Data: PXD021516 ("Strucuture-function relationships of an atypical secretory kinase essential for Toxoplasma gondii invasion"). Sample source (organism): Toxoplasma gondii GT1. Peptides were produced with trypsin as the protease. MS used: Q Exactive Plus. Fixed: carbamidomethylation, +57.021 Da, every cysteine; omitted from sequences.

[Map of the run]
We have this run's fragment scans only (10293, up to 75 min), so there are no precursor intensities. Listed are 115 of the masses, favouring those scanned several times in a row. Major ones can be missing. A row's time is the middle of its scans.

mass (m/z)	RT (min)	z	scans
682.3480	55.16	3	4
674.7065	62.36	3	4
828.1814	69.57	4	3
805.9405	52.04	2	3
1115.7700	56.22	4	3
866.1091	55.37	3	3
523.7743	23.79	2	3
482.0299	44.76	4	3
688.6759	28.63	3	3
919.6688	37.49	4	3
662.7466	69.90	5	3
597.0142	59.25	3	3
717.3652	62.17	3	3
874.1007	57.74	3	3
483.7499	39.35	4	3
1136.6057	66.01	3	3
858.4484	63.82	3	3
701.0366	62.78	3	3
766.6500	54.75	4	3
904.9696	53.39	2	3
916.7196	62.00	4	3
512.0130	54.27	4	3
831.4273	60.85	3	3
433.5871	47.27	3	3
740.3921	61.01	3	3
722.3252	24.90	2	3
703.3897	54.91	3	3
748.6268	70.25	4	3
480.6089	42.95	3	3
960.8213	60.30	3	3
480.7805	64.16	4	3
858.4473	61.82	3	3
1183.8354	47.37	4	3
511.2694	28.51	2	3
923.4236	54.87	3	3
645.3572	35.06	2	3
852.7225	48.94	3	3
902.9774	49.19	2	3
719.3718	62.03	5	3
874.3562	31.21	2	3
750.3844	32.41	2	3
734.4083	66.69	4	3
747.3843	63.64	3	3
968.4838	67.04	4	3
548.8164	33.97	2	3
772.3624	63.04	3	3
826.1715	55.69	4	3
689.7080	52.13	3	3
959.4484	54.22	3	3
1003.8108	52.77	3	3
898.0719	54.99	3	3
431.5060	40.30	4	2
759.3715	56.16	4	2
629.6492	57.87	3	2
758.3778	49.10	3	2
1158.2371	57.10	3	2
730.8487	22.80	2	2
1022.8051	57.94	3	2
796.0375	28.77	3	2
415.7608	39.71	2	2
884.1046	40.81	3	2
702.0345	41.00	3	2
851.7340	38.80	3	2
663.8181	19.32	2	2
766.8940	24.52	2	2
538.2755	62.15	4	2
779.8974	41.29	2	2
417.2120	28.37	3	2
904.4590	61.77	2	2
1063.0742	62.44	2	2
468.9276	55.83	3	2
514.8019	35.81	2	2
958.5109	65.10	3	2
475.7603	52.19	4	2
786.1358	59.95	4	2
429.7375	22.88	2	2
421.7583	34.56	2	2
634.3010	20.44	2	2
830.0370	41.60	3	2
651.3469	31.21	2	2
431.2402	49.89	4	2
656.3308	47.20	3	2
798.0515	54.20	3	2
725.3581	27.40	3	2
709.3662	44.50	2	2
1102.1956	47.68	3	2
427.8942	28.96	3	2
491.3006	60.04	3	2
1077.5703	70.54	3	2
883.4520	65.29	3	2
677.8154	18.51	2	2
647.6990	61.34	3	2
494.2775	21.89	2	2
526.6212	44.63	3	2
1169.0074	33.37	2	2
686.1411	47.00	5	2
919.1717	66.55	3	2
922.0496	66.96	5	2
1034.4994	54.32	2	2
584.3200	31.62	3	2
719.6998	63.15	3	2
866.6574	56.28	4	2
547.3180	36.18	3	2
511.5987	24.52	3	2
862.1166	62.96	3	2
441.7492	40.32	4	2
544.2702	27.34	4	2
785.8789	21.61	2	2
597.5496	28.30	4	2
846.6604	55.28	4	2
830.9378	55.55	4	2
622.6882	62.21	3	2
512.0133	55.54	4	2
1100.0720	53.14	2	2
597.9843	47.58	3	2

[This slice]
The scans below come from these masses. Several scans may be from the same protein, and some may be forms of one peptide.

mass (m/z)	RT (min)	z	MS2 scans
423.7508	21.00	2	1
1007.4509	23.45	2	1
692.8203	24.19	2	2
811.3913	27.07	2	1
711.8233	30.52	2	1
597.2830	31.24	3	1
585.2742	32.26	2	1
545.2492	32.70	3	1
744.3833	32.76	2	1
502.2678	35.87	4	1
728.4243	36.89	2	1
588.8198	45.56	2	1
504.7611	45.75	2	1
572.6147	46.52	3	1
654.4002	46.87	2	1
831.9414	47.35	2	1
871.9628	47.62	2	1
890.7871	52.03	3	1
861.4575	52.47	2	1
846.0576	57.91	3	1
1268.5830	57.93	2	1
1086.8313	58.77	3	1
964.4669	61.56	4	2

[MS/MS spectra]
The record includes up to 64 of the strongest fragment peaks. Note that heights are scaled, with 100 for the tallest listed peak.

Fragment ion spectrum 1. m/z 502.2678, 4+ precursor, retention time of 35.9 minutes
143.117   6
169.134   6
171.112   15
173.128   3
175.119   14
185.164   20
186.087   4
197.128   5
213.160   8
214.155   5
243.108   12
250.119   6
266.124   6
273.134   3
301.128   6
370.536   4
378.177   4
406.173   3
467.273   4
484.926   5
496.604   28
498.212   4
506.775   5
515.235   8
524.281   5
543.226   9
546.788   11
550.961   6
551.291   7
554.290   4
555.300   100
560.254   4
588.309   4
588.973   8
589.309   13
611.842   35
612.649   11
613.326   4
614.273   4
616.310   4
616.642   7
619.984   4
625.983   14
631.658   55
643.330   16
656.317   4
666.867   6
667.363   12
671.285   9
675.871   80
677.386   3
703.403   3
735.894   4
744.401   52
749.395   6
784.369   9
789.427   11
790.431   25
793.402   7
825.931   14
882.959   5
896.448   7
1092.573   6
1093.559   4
Matched peaks: y1 +R at 175.119; y5 at 643.330; y8++ +VNR at 506.775; y9++ +P at 555.300; y9+++ at 370.536; y10++ +I at 611.842; y11++ +Q at 675.871; y12++ +H at 744.401; y12+++ at 496.604; y13++ +Y at 825.931; y13+++ at 550.961; y14++ +N at 882.959; y14+++ at 588.973; y15+++ +A at 612.649; y16+++ +G at 631.658; b2 +LG at 171.112; b6 at 656.317; b7 +Q at 784.369; y7-NH3 at 896.448; y9-NH3 at 1092.573; y9-NH3++ at 546.788; y11-NH3++ at 667.363; y12-NH3++ at 735.894; a2 at 143.117; a3 at 214.155; internal-PV-CO at 169.134; internal-AN at 186.087; internal-PV at 197.128; internal-GAN at 243.108; internal-HQ at 266.124; internal-YH-CO at 273.134; internal-YH at 301.128; internal-GANY at 406.173; internal-PVNR at 467.273; internal-NYHQ at 543.226; y13+++ 13C at 551.291; y14+++ 13C at 589.309
Candidate: LGANYHQIPVNRPWNAR (confidence 99%)

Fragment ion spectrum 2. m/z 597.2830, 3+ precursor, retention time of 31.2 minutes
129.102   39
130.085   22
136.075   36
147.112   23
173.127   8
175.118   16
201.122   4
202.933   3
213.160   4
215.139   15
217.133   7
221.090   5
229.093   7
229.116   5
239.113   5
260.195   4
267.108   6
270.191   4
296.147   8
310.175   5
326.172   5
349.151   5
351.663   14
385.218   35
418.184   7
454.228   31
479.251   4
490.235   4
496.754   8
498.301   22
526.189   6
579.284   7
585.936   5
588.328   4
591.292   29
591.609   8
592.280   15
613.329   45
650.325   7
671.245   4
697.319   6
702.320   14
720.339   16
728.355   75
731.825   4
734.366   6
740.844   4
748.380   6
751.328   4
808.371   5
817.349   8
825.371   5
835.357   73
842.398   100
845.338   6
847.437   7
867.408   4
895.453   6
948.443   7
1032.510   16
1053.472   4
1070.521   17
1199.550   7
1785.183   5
Matched peaks: y1 +K at 147.112; y2 +Y at 310.175; y4 +GS at 454.228; y5 +H at 591.292; y5++ at 296.147; y7 +DE at 835.357; y7++ at 418.184; y8 +I at 948.443; b2 +RI at 270.191; b3 +D at 385.218; b4 +L at 498.301; b5 +D at 613.329; b6 +D at 728.355; b7 +N at 842.398; b10 +IDE at 1199.550; b12++ +HG at 697.319; y1-H2O at 129.102; y1-NH3 at 130.085; y6-H2O at 702.320; y6-H2O++ at 351.663; y7-H2O at 817.349; y14-H2O++ at 808.371; b7-NH3 at 825.371; b9-NH3 at 1053.472; b13-H2O++ at 731.825; p-NH3+++ at 591.609; internal-ID-CO at 201.122; internal-ID at 229.116; internal-EH-CO at 239.113; internal-EH at 267.108; imm Y at 136.075
Candidate: RIDLDDNIDEHGSYK (confidence 99%)

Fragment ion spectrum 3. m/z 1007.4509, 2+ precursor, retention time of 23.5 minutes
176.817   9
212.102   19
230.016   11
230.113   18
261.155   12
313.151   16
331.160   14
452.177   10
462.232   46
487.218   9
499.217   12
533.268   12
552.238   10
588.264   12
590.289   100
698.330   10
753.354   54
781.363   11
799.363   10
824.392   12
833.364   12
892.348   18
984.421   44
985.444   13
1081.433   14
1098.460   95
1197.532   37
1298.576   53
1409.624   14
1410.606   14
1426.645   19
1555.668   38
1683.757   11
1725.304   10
Matched peaks: y2 +NK at 261.155; y4 +NS at 462.232; y5 +A at 533.268; y6 +G at 590.289; y7 +Y at 753.354; y8 +A at 824.392; y9 +C at 984.421; y10 +N at 1098.460; y11 +V at 1197.532; y12 +T at 1298.576; y13 +Q at 1426.645; y14 +E at 1555.668; y15 +Q at 1683.757; b3 +ASA at 230.113; b4 +T at 331.160; b6 +QE at 588.264; y10-NH3 at 1081.433; y13-NH3 at 1409.624; y15-H2O++ at 833.364; b3-H2O at 212.102; b4-H2O at 313.151; b8-H2O at 799.363; internal-TQEQ at 487.218
Candidate: ASATQEQTVNCAYGANSNK (confidence 99%)

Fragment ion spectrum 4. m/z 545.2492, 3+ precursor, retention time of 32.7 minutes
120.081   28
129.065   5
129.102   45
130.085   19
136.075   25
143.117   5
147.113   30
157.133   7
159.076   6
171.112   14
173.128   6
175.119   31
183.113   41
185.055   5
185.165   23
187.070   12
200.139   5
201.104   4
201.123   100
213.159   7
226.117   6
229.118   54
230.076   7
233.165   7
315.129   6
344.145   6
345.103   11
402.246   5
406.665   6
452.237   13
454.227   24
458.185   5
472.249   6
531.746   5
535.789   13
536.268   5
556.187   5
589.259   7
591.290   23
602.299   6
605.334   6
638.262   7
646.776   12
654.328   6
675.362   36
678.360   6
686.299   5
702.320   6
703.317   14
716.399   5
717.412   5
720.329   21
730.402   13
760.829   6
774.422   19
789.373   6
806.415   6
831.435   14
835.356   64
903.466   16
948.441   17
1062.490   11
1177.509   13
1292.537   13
Against scan 2, the neutral mass is about 156.10 Da lighter. The peaks in common include scan 2's y1, y4, y5, y7 and y8. Moved by the same mass: that scan's b3 to 229.118 (b2 here), b7 to 686.299 (b6 here).
Matched peaks: y1 +K at 147.113; y4 +GSY at 454.227; y5 +H at 591.290; y6 +E at 720.329; y7 +D at 835.356; y8 +I at 948.441; y9 +N at 1062.490; y9++ at 531.746; y10 +D at 1177.509; y10++ at 589.259; y11 +D at 1292.537; y11++ at 646.776; y12++ +L at 703.317; y13++ +D at 760.829; b2 +ID at 229.118; b6 at 686.299; y1-H2O at 129.102; y1-NH3 at 130.085; y6-H2O at 702.320; y11-NH3++ at 638.262; a2 at 201.123; internal-DN at 230.076; internal-DLD at 344.145; internal-DDN at 345.103; internal-LDDN at 458.185; imm Y at 136.075
Candidate: IDLDDNIDEHGSYK (confidence 99%)

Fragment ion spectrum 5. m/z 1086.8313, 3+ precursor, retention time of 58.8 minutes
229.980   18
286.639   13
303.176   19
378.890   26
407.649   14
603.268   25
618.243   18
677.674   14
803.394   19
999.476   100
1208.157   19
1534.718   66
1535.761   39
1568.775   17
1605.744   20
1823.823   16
Matched peaks: y5 at 603.268; y9 at 999.476; y14 at 1534.718; y15 +A at 1605.744; y15++ at 803.394; y17 +AF at 1823.823; b5 at 618.243
Candidate: NPENYFQDVEQAAFAPAHMVPGIEPSEDR (confidence 60%)

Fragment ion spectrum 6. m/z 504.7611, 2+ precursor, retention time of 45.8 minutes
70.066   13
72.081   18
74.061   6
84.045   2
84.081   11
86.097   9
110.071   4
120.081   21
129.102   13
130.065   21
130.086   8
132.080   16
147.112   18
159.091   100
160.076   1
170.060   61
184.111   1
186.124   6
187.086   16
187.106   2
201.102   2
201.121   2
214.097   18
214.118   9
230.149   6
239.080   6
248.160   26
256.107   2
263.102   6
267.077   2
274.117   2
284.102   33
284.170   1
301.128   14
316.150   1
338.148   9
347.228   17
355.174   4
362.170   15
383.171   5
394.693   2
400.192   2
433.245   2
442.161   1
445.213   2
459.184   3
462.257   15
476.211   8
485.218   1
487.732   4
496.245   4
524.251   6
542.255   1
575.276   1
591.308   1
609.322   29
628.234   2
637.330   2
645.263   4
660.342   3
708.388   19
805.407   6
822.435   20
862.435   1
Matched peaks: y1 +K at 147.112; y2 +T at 248.160; y3 +V at 347.228; y4 +D at 462.257; y5 +F at 609.322; y6 +V at 708.388; y7 +N at 822.435; b2 +WN at 301.128; b3 +V at 400.192; y1-H2O at 129.102; y1-NH3 at 130.086; y2-H2O at 230.149; y5-H2O at 591.308; y7-NH3 at 805.407; b2-NH3 at 284.102; b3-NH3 at 383.171; b5-NH3 at 645.263; p-NH3++ at 496.245; internal-NV-CO at 186.124; internal-VT at 201.121; internal-NV at 214.118; internal-FD at 263.102; internal-DVT at 316.150; internal-VFD at 362.170; internal-NVFD at 476.211; imm V at 72.081; imm T at 74.061; imm K-NH3 at 84.081; imm F at 120.081; imm W at 159.091
Candidate: WNVFDVTK (confidence 99%)

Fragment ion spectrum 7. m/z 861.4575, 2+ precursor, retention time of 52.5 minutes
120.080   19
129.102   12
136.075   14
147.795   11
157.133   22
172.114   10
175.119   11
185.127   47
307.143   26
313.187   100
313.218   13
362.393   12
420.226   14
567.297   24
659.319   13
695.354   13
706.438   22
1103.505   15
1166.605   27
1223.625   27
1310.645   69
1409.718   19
Matched peaks: y2 +CK at 307.143; y3 +I at 420.226; y4 +F at 567.297; y5 +Q at 695.354; y9 at 1166.605; y10 +G at 1223.625; y11 +S at 1310.645; y12 +V at 1409.718; b2 +AL at 185.127; b3 +Q at 313.187; y1-H2O at 129.102; a2 at 157.133; imm F at 120.080
Candidate: ALQVSGPFNIQFICK (confidence 99%)

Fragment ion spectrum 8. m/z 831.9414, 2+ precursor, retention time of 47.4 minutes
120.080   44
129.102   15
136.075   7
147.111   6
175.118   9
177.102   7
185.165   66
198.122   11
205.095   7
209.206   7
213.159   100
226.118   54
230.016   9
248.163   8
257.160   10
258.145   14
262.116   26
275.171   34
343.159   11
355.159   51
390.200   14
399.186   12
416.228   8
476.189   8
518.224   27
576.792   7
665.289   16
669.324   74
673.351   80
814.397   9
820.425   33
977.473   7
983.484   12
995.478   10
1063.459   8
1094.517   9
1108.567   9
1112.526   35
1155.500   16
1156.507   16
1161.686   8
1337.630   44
Matched peaks: y1 +K at 147.111; y2 +Q at 275.171; y3 +D at 390.200; y6 +PSV at 673.351; y7 +F at 820.425; y8 +Y at 983.484; y9 +E at 1112.526; y11 +PQ at 1337.630; y11++ at 669.324; b2 +LV at 213.159; y1-H2O at 129.102; y2-H2O at 257.160; y2-NH3 at 258.145; y9-H2O at 1094.517; a2 at 185.165; internal-PQ-CO at 198.122; internal-PQ at 226.118; internal-VDQ at 343.159; internal-PQE at 355.159; internal-PSVD at 399.186; internal-PQEY at 518.224; internal-PQEYF at 665.289; imm F at 120.080; imm Y at 136.075
Candidate: LVIPQEYFPSVDQK (confidence 99%)

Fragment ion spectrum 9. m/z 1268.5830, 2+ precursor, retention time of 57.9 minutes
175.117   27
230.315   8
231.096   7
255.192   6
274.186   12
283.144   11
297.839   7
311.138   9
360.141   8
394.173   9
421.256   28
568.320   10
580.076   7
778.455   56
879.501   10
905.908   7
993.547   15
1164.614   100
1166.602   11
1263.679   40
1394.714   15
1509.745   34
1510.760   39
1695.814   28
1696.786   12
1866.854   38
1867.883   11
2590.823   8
Matched peaks: y1 +R at 175.117; y2 +V at 274.186; y3 +F at 421.256; y4 +F at 568.320; y6 +PI at 778.455; y7 +T at 879.501; y8 +N at 993.547; y10 +GN at 1164.614; y11 +V at 1263.679; y12 +M at 1394.714; y13 +D at 1509.745; y14 +W at 1695.814; b2 +FY at 311.138; b3-H2O at 394.173; a2 at 283.144; internal-TE at 231.096; internal-TEE at 360.141; y13 13C at 1510.760
Candidate: FYTEEGNWDMVGNNTPIFFVR (confidence 99%)

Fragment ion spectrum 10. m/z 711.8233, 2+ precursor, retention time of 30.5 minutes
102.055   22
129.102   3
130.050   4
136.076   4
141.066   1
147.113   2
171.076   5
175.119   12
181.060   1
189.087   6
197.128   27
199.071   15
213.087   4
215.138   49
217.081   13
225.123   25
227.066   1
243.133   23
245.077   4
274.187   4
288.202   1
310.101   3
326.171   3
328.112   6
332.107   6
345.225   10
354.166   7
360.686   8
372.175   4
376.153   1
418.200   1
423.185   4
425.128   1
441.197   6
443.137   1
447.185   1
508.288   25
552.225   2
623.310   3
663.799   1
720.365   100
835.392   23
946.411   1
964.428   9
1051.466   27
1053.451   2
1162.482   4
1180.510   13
Matched peaks: y1 +R at 175.119; y2 +V at 274.187; y3 +A at 345.225; y4 +Y at 508.288; y5 +D at 623.310; y6 +P at 720.365; y6++ at 360.686; y7 +D at 835.392; y7++ at 418.200; y8 +E at 964.428; y9 +S at 1051.466; y10 +E at 1180.510; b2 +EL at 243.133; b3 +E at 372.175; b2-H2O at 225.123; b3-H2O at 354.166; b4-H2O at 441.197; a1 at 102.055; a2 at 215.138; internal-ES-CO at 189.087; internal-ES-H2O at 199.071; internal-DP at 213.087; internal-ES at 217.081; internal-ED-H2O at 227.066; internal-ED at 245.077; internal-DPD at 328.112; internal-SED at 332.107; internal-PDYA at 447.185; imm Y at 136.076
Candidate: ELESEDPDYAVR (confidence 99%)

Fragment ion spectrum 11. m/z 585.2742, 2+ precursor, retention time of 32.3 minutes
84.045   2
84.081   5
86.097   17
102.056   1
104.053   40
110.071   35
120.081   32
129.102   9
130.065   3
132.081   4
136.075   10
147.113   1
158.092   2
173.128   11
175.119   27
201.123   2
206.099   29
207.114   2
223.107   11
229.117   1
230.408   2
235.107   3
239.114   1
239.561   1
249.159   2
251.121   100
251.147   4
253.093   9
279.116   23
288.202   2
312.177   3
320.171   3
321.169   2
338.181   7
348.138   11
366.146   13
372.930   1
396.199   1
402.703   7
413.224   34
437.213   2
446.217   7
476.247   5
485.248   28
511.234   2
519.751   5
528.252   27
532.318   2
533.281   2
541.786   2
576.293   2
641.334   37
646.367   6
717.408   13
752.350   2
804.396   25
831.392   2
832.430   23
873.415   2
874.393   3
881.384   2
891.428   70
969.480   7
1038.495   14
Matched peaks: y1 +R at 175.119; y2 +H at 312.177; y3 +T at 413.224; y4 +D at 528.252; y5 +I at 641.334; y5++ at 321.169; y6 +Y at 804.396; y6++ at 402.703; y7 +S at 891.428; y7++ at 446.217; y8 +F at 1038.495; y8++ at 519.751; b2 +MF at 279.116; b3 +S at 366.146; y1-NH3 at 158.092; y3-NH3 at 396.199; y7-H2O at 873.415; y7-NH3 at 874.393; y7-H2O++ at 437.213; b3-H2O at 348.138; a2 at 251.121; internal-ID-CO at 201.123; internal-FS-CO at 207.114; internal-ID at 229.117; internal-FS at 235.107; internal-TH at 239.114; imm L/I at 86.097; imm M at 104.053; imm H at 110.071; imm F at 120.081; imm Y at 136.075
Candidate: MFSYIDTHR (confidence 99%)

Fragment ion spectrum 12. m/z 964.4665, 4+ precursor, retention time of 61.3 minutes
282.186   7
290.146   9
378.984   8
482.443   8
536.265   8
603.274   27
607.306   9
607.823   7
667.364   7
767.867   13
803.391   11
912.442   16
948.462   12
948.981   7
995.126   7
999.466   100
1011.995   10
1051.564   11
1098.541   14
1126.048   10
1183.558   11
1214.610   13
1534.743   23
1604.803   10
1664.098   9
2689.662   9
Matched peaks: y2 +DR at 290.146; y5 +PSE at 603.274; y9 at 999.466; y10 +V at 1098.541; y14 at 1534.743; y14++ at 767.867; y15++ +A at 803.391; y17++ +AF at 912.442; y19++ +QA at 1011.995; y21++ +VE at 1126.048; y22++ +D at 1183.558; b9 at 1051.564; b10 +Y at 1214.610; b10++ at 607.823; internal-PAHMV at 536.265
Candidate: LVLDRNPENYFQDVEQAAFAPAHMVPGIEPSEDR (confidence 90%)

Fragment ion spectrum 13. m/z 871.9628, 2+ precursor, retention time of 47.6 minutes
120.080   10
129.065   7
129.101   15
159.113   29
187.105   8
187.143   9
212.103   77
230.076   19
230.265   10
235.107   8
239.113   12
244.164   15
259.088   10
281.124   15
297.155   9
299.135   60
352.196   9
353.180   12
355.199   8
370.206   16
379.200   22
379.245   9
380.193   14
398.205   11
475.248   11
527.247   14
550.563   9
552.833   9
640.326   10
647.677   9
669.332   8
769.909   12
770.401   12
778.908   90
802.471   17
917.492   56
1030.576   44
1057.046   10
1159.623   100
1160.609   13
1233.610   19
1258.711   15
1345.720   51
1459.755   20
Matched peaks: y2 +PK at 244.164; y5 +SGS at 475.248; y8 +TLL at 802.471; y9 +D at 917.492; y10 +I at 1030.576; y11 +E at 1159.623; y12 +V at 1258.711; y13 +S at 1345.720; y14 +N at 1459.755; y15++ +P at 778.908; b2 +SV at 187.105; b4 +PN at 398.205; y1-H2O at 129.101; y4-H2O at 370.206; y15-H2O++ at 769.909; y15-NH3++ at 770.401; b4-H2O at 380.193; a2 at 159.113; internal-PN at 212.103; internal-PNS-H2O at 281.124; internal-PNS at 299.135; internal-PNSVE at 527.247; internal-PNSVEI at 640.326
Candidate: SVPNSVEIDTLLSGSPK (confidence 99%)

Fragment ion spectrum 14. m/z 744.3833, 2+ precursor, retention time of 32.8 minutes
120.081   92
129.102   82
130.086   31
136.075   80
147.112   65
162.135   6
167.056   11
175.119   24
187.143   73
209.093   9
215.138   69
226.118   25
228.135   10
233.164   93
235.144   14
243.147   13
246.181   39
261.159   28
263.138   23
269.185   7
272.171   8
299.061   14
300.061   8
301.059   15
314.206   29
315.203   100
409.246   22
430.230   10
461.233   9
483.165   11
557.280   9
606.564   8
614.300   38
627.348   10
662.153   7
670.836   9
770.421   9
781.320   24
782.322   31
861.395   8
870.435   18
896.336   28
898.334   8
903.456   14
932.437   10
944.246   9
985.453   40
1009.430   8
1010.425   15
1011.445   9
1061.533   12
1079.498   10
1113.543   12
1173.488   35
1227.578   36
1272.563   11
Matched peaks: y1 +K at 147.112; y2 +V at 246.181; y3 +Y at 409.246; y5 +AF at 627.348; y7 +NE at 870.435; y8 +D at 985.453; y9 +K at 1113.543; y9++ at 557.280; y10 +N at 1227.578; y10++ at 614.300; y11++ +I at 670.836; b2 +FI at 261.159; b7 at 861.395; b8 +A at 932.437; b9 +F at 1079.498; y1-H2O at 129.102; y1-NH3 at 130.086; b2-H2O at 243.147; a2 at 233.164; internal-YV-CO at 235.144; internal-YV at 263.138; imm F at 120.081; imm Y at 136.075
Candidate: FINKDNEAFYVK (confidence 99%)

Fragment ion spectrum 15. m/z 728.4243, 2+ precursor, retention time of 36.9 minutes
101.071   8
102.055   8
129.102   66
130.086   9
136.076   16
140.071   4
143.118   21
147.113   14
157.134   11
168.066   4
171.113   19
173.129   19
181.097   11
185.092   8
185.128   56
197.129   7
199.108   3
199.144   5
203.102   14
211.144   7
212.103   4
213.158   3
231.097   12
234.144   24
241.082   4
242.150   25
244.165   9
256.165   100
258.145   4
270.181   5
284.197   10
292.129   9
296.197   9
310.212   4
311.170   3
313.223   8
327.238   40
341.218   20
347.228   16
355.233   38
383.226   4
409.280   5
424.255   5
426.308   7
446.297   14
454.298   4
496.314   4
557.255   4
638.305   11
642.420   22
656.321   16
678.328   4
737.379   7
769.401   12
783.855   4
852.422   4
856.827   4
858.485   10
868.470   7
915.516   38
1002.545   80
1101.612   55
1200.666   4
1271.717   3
Matched peaks: y1 +K at 147.113; y2 +S at 234.144; y3 +I at 347.228; y4 +V at 446.297; y6 +PV at 642.420; y8 +ES at 858.485; y9 +G at 915.516; y10 +S at 1002.545; y11 +V at 1101.612; y13 +AV at 1271.717; b2 +IA at 185.128; b3 +A at 256.165; b4 +V at 355.233; b5 +V at 454.298; y1-H2O at 129.102; y1-NH3 at 130.086; a2 at 157.134; a4 at 327.238; a5 at 426.308; internal-AV-CO at 143.118; internal-AV at 171.113; internal-SP at 185.092; internal-PV at 197.129; internal-VV at 199.144; internal-VI at 213.158; internal-AAV at 242.150; internal-AVV at 270.181; internal-PVV at 296.197; internal-AAVV at 341.218; internal-SPVV at 383.226; internal-PVVI at 409.280; internal-PVVIS at 496.314; imm E at 102.055
Candidate: IAAVVSGESPVVISK (confidence 99%)

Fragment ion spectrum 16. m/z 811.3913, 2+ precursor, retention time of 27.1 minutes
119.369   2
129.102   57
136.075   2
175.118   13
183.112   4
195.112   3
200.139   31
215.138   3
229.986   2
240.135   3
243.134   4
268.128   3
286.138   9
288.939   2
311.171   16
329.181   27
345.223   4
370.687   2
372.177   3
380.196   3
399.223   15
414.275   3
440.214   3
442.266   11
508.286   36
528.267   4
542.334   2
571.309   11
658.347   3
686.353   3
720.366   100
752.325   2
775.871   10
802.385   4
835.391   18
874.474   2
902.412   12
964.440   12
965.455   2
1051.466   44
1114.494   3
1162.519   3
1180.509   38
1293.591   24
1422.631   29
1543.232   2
Compared with scan 10, this peptide measures about 199.14 Da heavier. Recurring here: that scan's y1, y3, y4, y6, y7, y8, y9 and y10. Shifted by that mass: that scan's b2 to 442.266 (b4 here), b3 to 571.309 (b5 here).
Matched peaks: y1 +R at 175.118; y3 +AV at 345.223; y4 +Y at 508.286; y6 +PD at 720.366; y7 +D at 835.391; y8 +E at 964.440; y9 +S at 1051.466; y10 +E at 1180.509; y11 +L at 1293.591; y12 +E at 1422.631; y13++ +K at 775.871; b2 +AK at 200.139; b3 +E at 329.181; b4 +L at 442.266; b5 +E at 571.309; b6 +S at 658.347; b8 +ED at 902.412; b10 +PD at 1114.494; b2-NH3 at 183.112; b3-H2O at 311.171; p-H2O++ at 802.385; internal-EL-CO at 215.138; internal-EL at 243.134; internal-ELE at 372.177; imm Y at 136.075
Candidate: AKELESEDPDYAVR (confidence 99%)

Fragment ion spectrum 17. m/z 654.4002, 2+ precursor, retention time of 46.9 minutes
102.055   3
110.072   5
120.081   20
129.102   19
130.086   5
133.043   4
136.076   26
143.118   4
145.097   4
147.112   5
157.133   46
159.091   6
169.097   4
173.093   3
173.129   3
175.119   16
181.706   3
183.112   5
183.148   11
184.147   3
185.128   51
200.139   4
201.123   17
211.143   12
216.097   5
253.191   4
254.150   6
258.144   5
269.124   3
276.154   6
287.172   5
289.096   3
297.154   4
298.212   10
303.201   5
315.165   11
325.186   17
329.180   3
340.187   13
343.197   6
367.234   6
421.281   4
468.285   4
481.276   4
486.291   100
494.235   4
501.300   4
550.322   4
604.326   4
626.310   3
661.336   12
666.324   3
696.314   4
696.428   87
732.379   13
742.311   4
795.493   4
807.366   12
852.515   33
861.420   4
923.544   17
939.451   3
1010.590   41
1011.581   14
Matched peaks: y1 +K at 147.112; y2 +E at 276.154; y4 +PL at 486.291; y6 +PL at 696.428; y7 +V at 795.493; y8 +G at 852.515; y10 +SA at 1010.590; b2 +AL at 185.128; b3 +I at 298.212; y1-H2O at 129.102; y1-NH3 at 130.086; y2-H2O at 258.144; y4-H2O at 468.285; b4-H2O at 367.234; a2 at 157.133; internal-IS-CO at 173.129; internal-IS-H2O at 183.112; internal-PL-CO at 183.148; internal-IS at 201.123; internal-PL at 211.143; internal-SAG at 216.097; internal-GVP at 254.150; internal-SAGV at 315.165; internal-AGVP at 325.186; internal-ISAG at 329.180; internal-PLE at 340.187; internal-PLPL at 421.281; internal-PLPLE at 550.322; imm E at 102.055
Candidate: ALISAGVPLPLEK (confidence 99%)

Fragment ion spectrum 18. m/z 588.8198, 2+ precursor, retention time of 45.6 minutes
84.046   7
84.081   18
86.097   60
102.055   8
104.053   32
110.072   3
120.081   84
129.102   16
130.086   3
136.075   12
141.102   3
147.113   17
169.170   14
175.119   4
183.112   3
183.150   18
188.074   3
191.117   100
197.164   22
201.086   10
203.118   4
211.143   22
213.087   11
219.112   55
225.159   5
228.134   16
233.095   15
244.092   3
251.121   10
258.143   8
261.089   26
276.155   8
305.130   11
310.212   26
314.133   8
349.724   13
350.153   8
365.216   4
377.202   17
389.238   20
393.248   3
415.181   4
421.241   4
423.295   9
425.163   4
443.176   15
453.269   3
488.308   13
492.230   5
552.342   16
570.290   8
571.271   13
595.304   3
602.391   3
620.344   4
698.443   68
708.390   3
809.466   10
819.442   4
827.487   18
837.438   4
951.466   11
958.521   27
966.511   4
Matched peaks: y1 +K at 147.113; y2 +E at 276.155; y3 +L at 389.238; y4 +V at 488.308; y6 +PL at 698.443; y6++ at 349.724; y7 +E at 827.487; y8 +M at 958.521; b2 +AF at 219.112; b3 +M at 350.153; y1-H2O at 129.102; y1-NH3 at 130.086; y2-H2O at 258.143; a2 at 191.117; internal-PL-CO at 183.150; internal-PL at 211.143; internal-ME-CO at 233.095; internal-ME at 261.089; internal-PLV at 310.212; internal-PLVL at 423.295; imm E-H2O at 84.046; imm K-NH3 at 84.081; imm L/I at 86.097; imm E at 102.055; imm M at 104.053; imm F at 120.081
Candidate: AFMEPLVLEK (confidence 99%)

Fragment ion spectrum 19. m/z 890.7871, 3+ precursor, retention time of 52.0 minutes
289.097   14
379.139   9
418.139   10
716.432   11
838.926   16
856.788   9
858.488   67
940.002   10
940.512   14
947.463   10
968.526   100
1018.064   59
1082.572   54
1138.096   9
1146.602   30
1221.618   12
Matched peaks: y16++ at 858.488; y17++ +Y at 940.002; y18++ +G at 968.526; y19++ +V at 1018.064; y20++ +E at 1082.572; y21++ +Q at 1146.602; b3 +AFC at 379.139; y21-NH3++ at 1138.096; internal-CQE at 418.139; y17++ 13C at 940.512
Candidate: AFCQEVGYPVLVRPSYVLSGAAMR (confidence 90%)

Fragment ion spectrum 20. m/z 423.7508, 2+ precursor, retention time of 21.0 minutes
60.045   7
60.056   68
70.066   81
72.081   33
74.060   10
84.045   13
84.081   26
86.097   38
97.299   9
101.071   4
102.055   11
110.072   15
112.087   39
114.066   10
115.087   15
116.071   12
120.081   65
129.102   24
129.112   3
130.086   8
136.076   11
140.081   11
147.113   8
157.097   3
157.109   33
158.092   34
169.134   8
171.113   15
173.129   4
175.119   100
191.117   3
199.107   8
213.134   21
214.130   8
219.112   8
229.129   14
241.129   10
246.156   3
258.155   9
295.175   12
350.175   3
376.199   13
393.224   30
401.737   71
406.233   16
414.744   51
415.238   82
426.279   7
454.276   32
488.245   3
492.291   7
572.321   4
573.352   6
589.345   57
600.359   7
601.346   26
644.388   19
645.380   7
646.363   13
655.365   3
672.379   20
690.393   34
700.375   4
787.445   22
Matched peaks: y1 +R at 175.119; y2 +A at 246.156; y3 +F at 393.224; y4 +V at 492.291; y5 +P at 589.345; y5++ at 295.175; y6 +T at 690.393; b2 +RT at 258.155; b4 +PV at 454.276; b5 +F at 601.346; b6 +A at 672.379; y1-H2O at 157.109; y1-NH3 at 158.092; y2-NH3 at 229.129; y3-NH3 at 376.199; y5-NH3 at 572.321; b2-NH3 at 241.129; a1 at 129.112; a4 at 426.279; a5 at 573.352; a6 at 644.388; p-H2O++ at 414.744; p-NH3++ at 415.238; internal-TP-CO at 171.113; internal-FA-CO at 191.117; internal-TP at 199.107; internal-FA at 219.112; imm P at 70.066; imm V at 72.081; imm T at 74.060; imm R-NH3 at 112.087; imm F at 120.081
Candidate: RTPVFAR (confidence 99%)

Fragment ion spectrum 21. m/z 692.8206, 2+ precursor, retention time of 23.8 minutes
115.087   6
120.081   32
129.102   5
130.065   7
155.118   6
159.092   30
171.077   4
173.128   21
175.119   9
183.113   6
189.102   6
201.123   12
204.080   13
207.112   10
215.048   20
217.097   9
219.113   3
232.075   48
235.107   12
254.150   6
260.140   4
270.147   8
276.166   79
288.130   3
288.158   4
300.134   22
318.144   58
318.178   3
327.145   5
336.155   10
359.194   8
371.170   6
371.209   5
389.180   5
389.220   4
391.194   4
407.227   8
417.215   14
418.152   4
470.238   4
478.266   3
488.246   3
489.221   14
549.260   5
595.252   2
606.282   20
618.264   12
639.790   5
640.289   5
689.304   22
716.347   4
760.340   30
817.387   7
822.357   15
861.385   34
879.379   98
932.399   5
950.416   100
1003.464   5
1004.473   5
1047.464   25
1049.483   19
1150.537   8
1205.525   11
Matched peaks: y1 +R at 175.119; y2 +T at 276.166; y3 +D at 391.194; y5 +SA at 549.260; y6 +G at 606.282; y8 +ES at 822.357; y9 +G at 879.379; y10 +A at 950.416; y11 +V at 1049.483; y12 +T at 1150.537; b2 +FS at 235.107; b3 +T at 336.155; y10-H2O at 932.399; b2-H2O at 217.097; b3-H2O at 318.144; b4-H2O at 417.215; b5-H2O at 488.246; a2 at 207.112; internal-TV-CO at 173.128; internal-TV-H2O at 183.113; internal-TV at 201.123; internal-STVA at 359.194; imm F at 120.081
Candidate: FSTVAGESGSADTR (confidence 99%)

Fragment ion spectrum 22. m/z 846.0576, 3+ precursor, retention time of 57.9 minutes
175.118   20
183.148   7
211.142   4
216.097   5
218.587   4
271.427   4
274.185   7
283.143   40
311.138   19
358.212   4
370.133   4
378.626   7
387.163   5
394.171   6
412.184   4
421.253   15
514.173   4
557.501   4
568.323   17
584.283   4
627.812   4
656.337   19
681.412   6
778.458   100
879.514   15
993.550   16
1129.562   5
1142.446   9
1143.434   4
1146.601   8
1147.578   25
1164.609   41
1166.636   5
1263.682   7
The same neutral mass as scan 9, in a different charge state and at about the same time. Shared peaks include scan 9's y2, y3, y4, y6, y7, y8, y10 and y11.
Matched peaks: y1 +R at 175.118; y2 +V at 274.185; y3 +F at 421.253; y4 +F at 568.323; y5 +I at 681.412; y6 +P at 778.458; y7 +T at 879.514; y8 +N at 993.550; y10 +GN at 1164.609; y11 +V at 1263.682; b2 +FY at 311.138; b3 +T at 412.184; b9 at 1142.446; y10-H2O at 1146.601; y10-NH3 at 1147.578; b3-H2O at 394.171; a2 at 283.143; internal-PI-CO at 183.148; internal-PI at 211.142; internal-NT at 216.097; internal-PIF at 358.212; internal-GNNT at 387.163
Candidate: FYTEEGNWDMVGNNTPIFFVR (confidence 99%)

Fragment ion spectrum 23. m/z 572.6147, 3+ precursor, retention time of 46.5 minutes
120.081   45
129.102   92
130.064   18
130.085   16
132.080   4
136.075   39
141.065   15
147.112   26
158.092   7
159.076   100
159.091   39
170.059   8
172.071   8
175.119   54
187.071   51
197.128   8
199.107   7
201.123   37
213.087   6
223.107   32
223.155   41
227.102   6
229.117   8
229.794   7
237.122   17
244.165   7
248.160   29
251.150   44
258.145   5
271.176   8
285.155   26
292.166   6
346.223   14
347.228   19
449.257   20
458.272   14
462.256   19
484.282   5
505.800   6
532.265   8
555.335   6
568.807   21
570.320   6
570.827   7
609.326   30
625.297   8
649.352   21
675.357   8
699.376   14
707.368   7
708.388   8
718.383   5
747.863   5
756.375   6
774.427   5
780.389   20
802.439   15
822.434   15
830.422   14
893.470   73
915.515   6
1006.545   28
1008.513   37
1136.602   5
Against scan 6, this peptide measures about 707.31 Da heavier. Shared peaks include scan 6's y1, y2, y3, y4, y5, y6 and y7.
Matched peaks: y1 +K at 147.112; y2 +T at 248.160; y3 +V at 347.228; y4 +D at 462.256; y5 +F at 609.326; y6 +V at 708.388; y7 +N at 822.434; y8 +W at 1008.513; y9 +K at 1136.602; y9++ at 568.807; b2 +DA at 187.071; y1-H2O at 129.102; y1-NH3 at 130.085; y12-H2O++ at 756.375; a2 at 159.076; imm F at 120.081; imm Y at 136.075; imm W at 159.091
Candidate: DAETYKWNVFDVTK (confidence 99%)

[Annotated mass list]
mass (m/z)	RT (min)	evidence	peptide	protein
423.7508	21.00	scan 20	RTPVFAR	Peroxisomal catalase (Q9XZD5)
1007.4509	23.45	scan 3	ASATQEQTVNCAYGANSNK	SAG-related sequence SRS30A (S7WJQ2)
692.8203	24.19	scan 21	FSTVAGESGSADTR	Peroxisomal catalase (Q9XZD5)
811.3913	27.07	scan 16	AKELESEDPDYAVR	Peroxisomal catalase (Q9XZD5)
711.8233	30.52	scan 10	ELESEDPDYAVR	Peroxisomal catalase (Q9XZD5)
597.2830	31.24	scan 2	RIDLDDNIDEHGSYK	Putative nucleosome assembly protein (NAP) (A0A125YGQ6)
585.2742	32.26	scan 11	MFSYIDTHR	Peroxisomal catalase (Q9XZD5)
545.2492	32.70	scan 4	IDLDDNIDEHGSYK	Putative nucleosome assembly protein (NAP) (A0A125YGQ6)
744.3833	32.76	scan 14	FINKDNEAFYVK	Peroxisomal catalase (Q9XZD5)
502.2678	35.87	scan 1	LGANYHQIPVNRPWNAR	Peroxisomal catalase (Q9XZD5)
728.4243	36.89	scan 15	IAAVVSGESPVVISK	Carbamoylphosphate synthetase (S7UPU1)
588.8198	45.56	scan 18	AFMEPLVLEK	Putative nucleosome assembly protein (NAP) (A0A125YGQ6)
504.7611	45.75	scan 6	WNVFDVTK	Peroxisomal catalase (Q9XZD5)
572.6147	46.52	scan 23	DAETYKWNVFDVTK	Peroxisomal catalase (Q9XZD5)
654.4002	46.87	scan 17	ALISAGVPLPLEK	Carbamoylphosphate synthetase (S7UPU1)
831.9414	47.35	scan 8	LVIPQEYFPSVDQK	SAG-related sequence SRS30A (S7WJQ2)
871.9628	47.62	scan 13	SVPNSVEIDTLLSGSPK	SAG-related sequence SRS30A (S7WJQ2)
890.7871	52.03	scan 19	AFCQEVGYPVLVRPSYVLSGAAMR	Carbamoylphosphate synthetase (S7UPU1)
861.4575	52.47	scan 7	ALQVSGPFNIQFICK	Carbamoylphosphate synthetase (S7UPU1)
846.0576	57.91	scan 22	FYTEEGNWDMVGNNTPIFFVR	Peroxisomal catalase (Q9XZD5)
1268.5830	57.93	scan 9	FYTEEGNWDMVGNNTPIFFVR	Peroxisomal catalase (Q9XZD5)
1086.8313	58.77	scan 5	NPENYFQDVEQAAFAPAHMVPGIEPSEDR (uncertain)	Peroxisomal catalase (Q9XZD5), if the peptide is right
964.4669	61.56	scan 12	LVLDRNPENYFQDVEQAAFAPAHMVPGIEPSEDR	Peroxisomal catalase (Q9XZD5)

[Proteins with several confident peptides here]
- Scans 1, 6, 9, 10, 11, 12, 14, 16, 20, 21, 22 and 23: 11 peptides of Peroxisomal catalase (Q9XZD5). These scans cover residues 95-115, 125-145, 211-222, 239-252, 277-290, 305-338, 344-352 and 355-371 of its 502 residues. Scan 5 may belong here too.
- Scans 2, 4 and 18: 3 peptides of Putative nucleosome assembly protein (NAP) (TGGT1_288630, A0A125YGQ6). These scans cover residues 124-138 and 149-158 of its 281 residues.
- Scans 3, 8 and 13: 3 peptides of SAG-related sequence SRS30A (TGGT1_273130, S7WJQ2). These scans cover residues 113-129, 147-160 and 187-205 of its 362 residues.
- Scans 7, 15, 17 and 19: 4 peptides of Carbamoylphosphate synthetase (TGGT1_215260, S7UPU1). These scans cover residues 1270-1293, 1307-1321, 1386-1400 and 1497-1509 of its 1699 residues.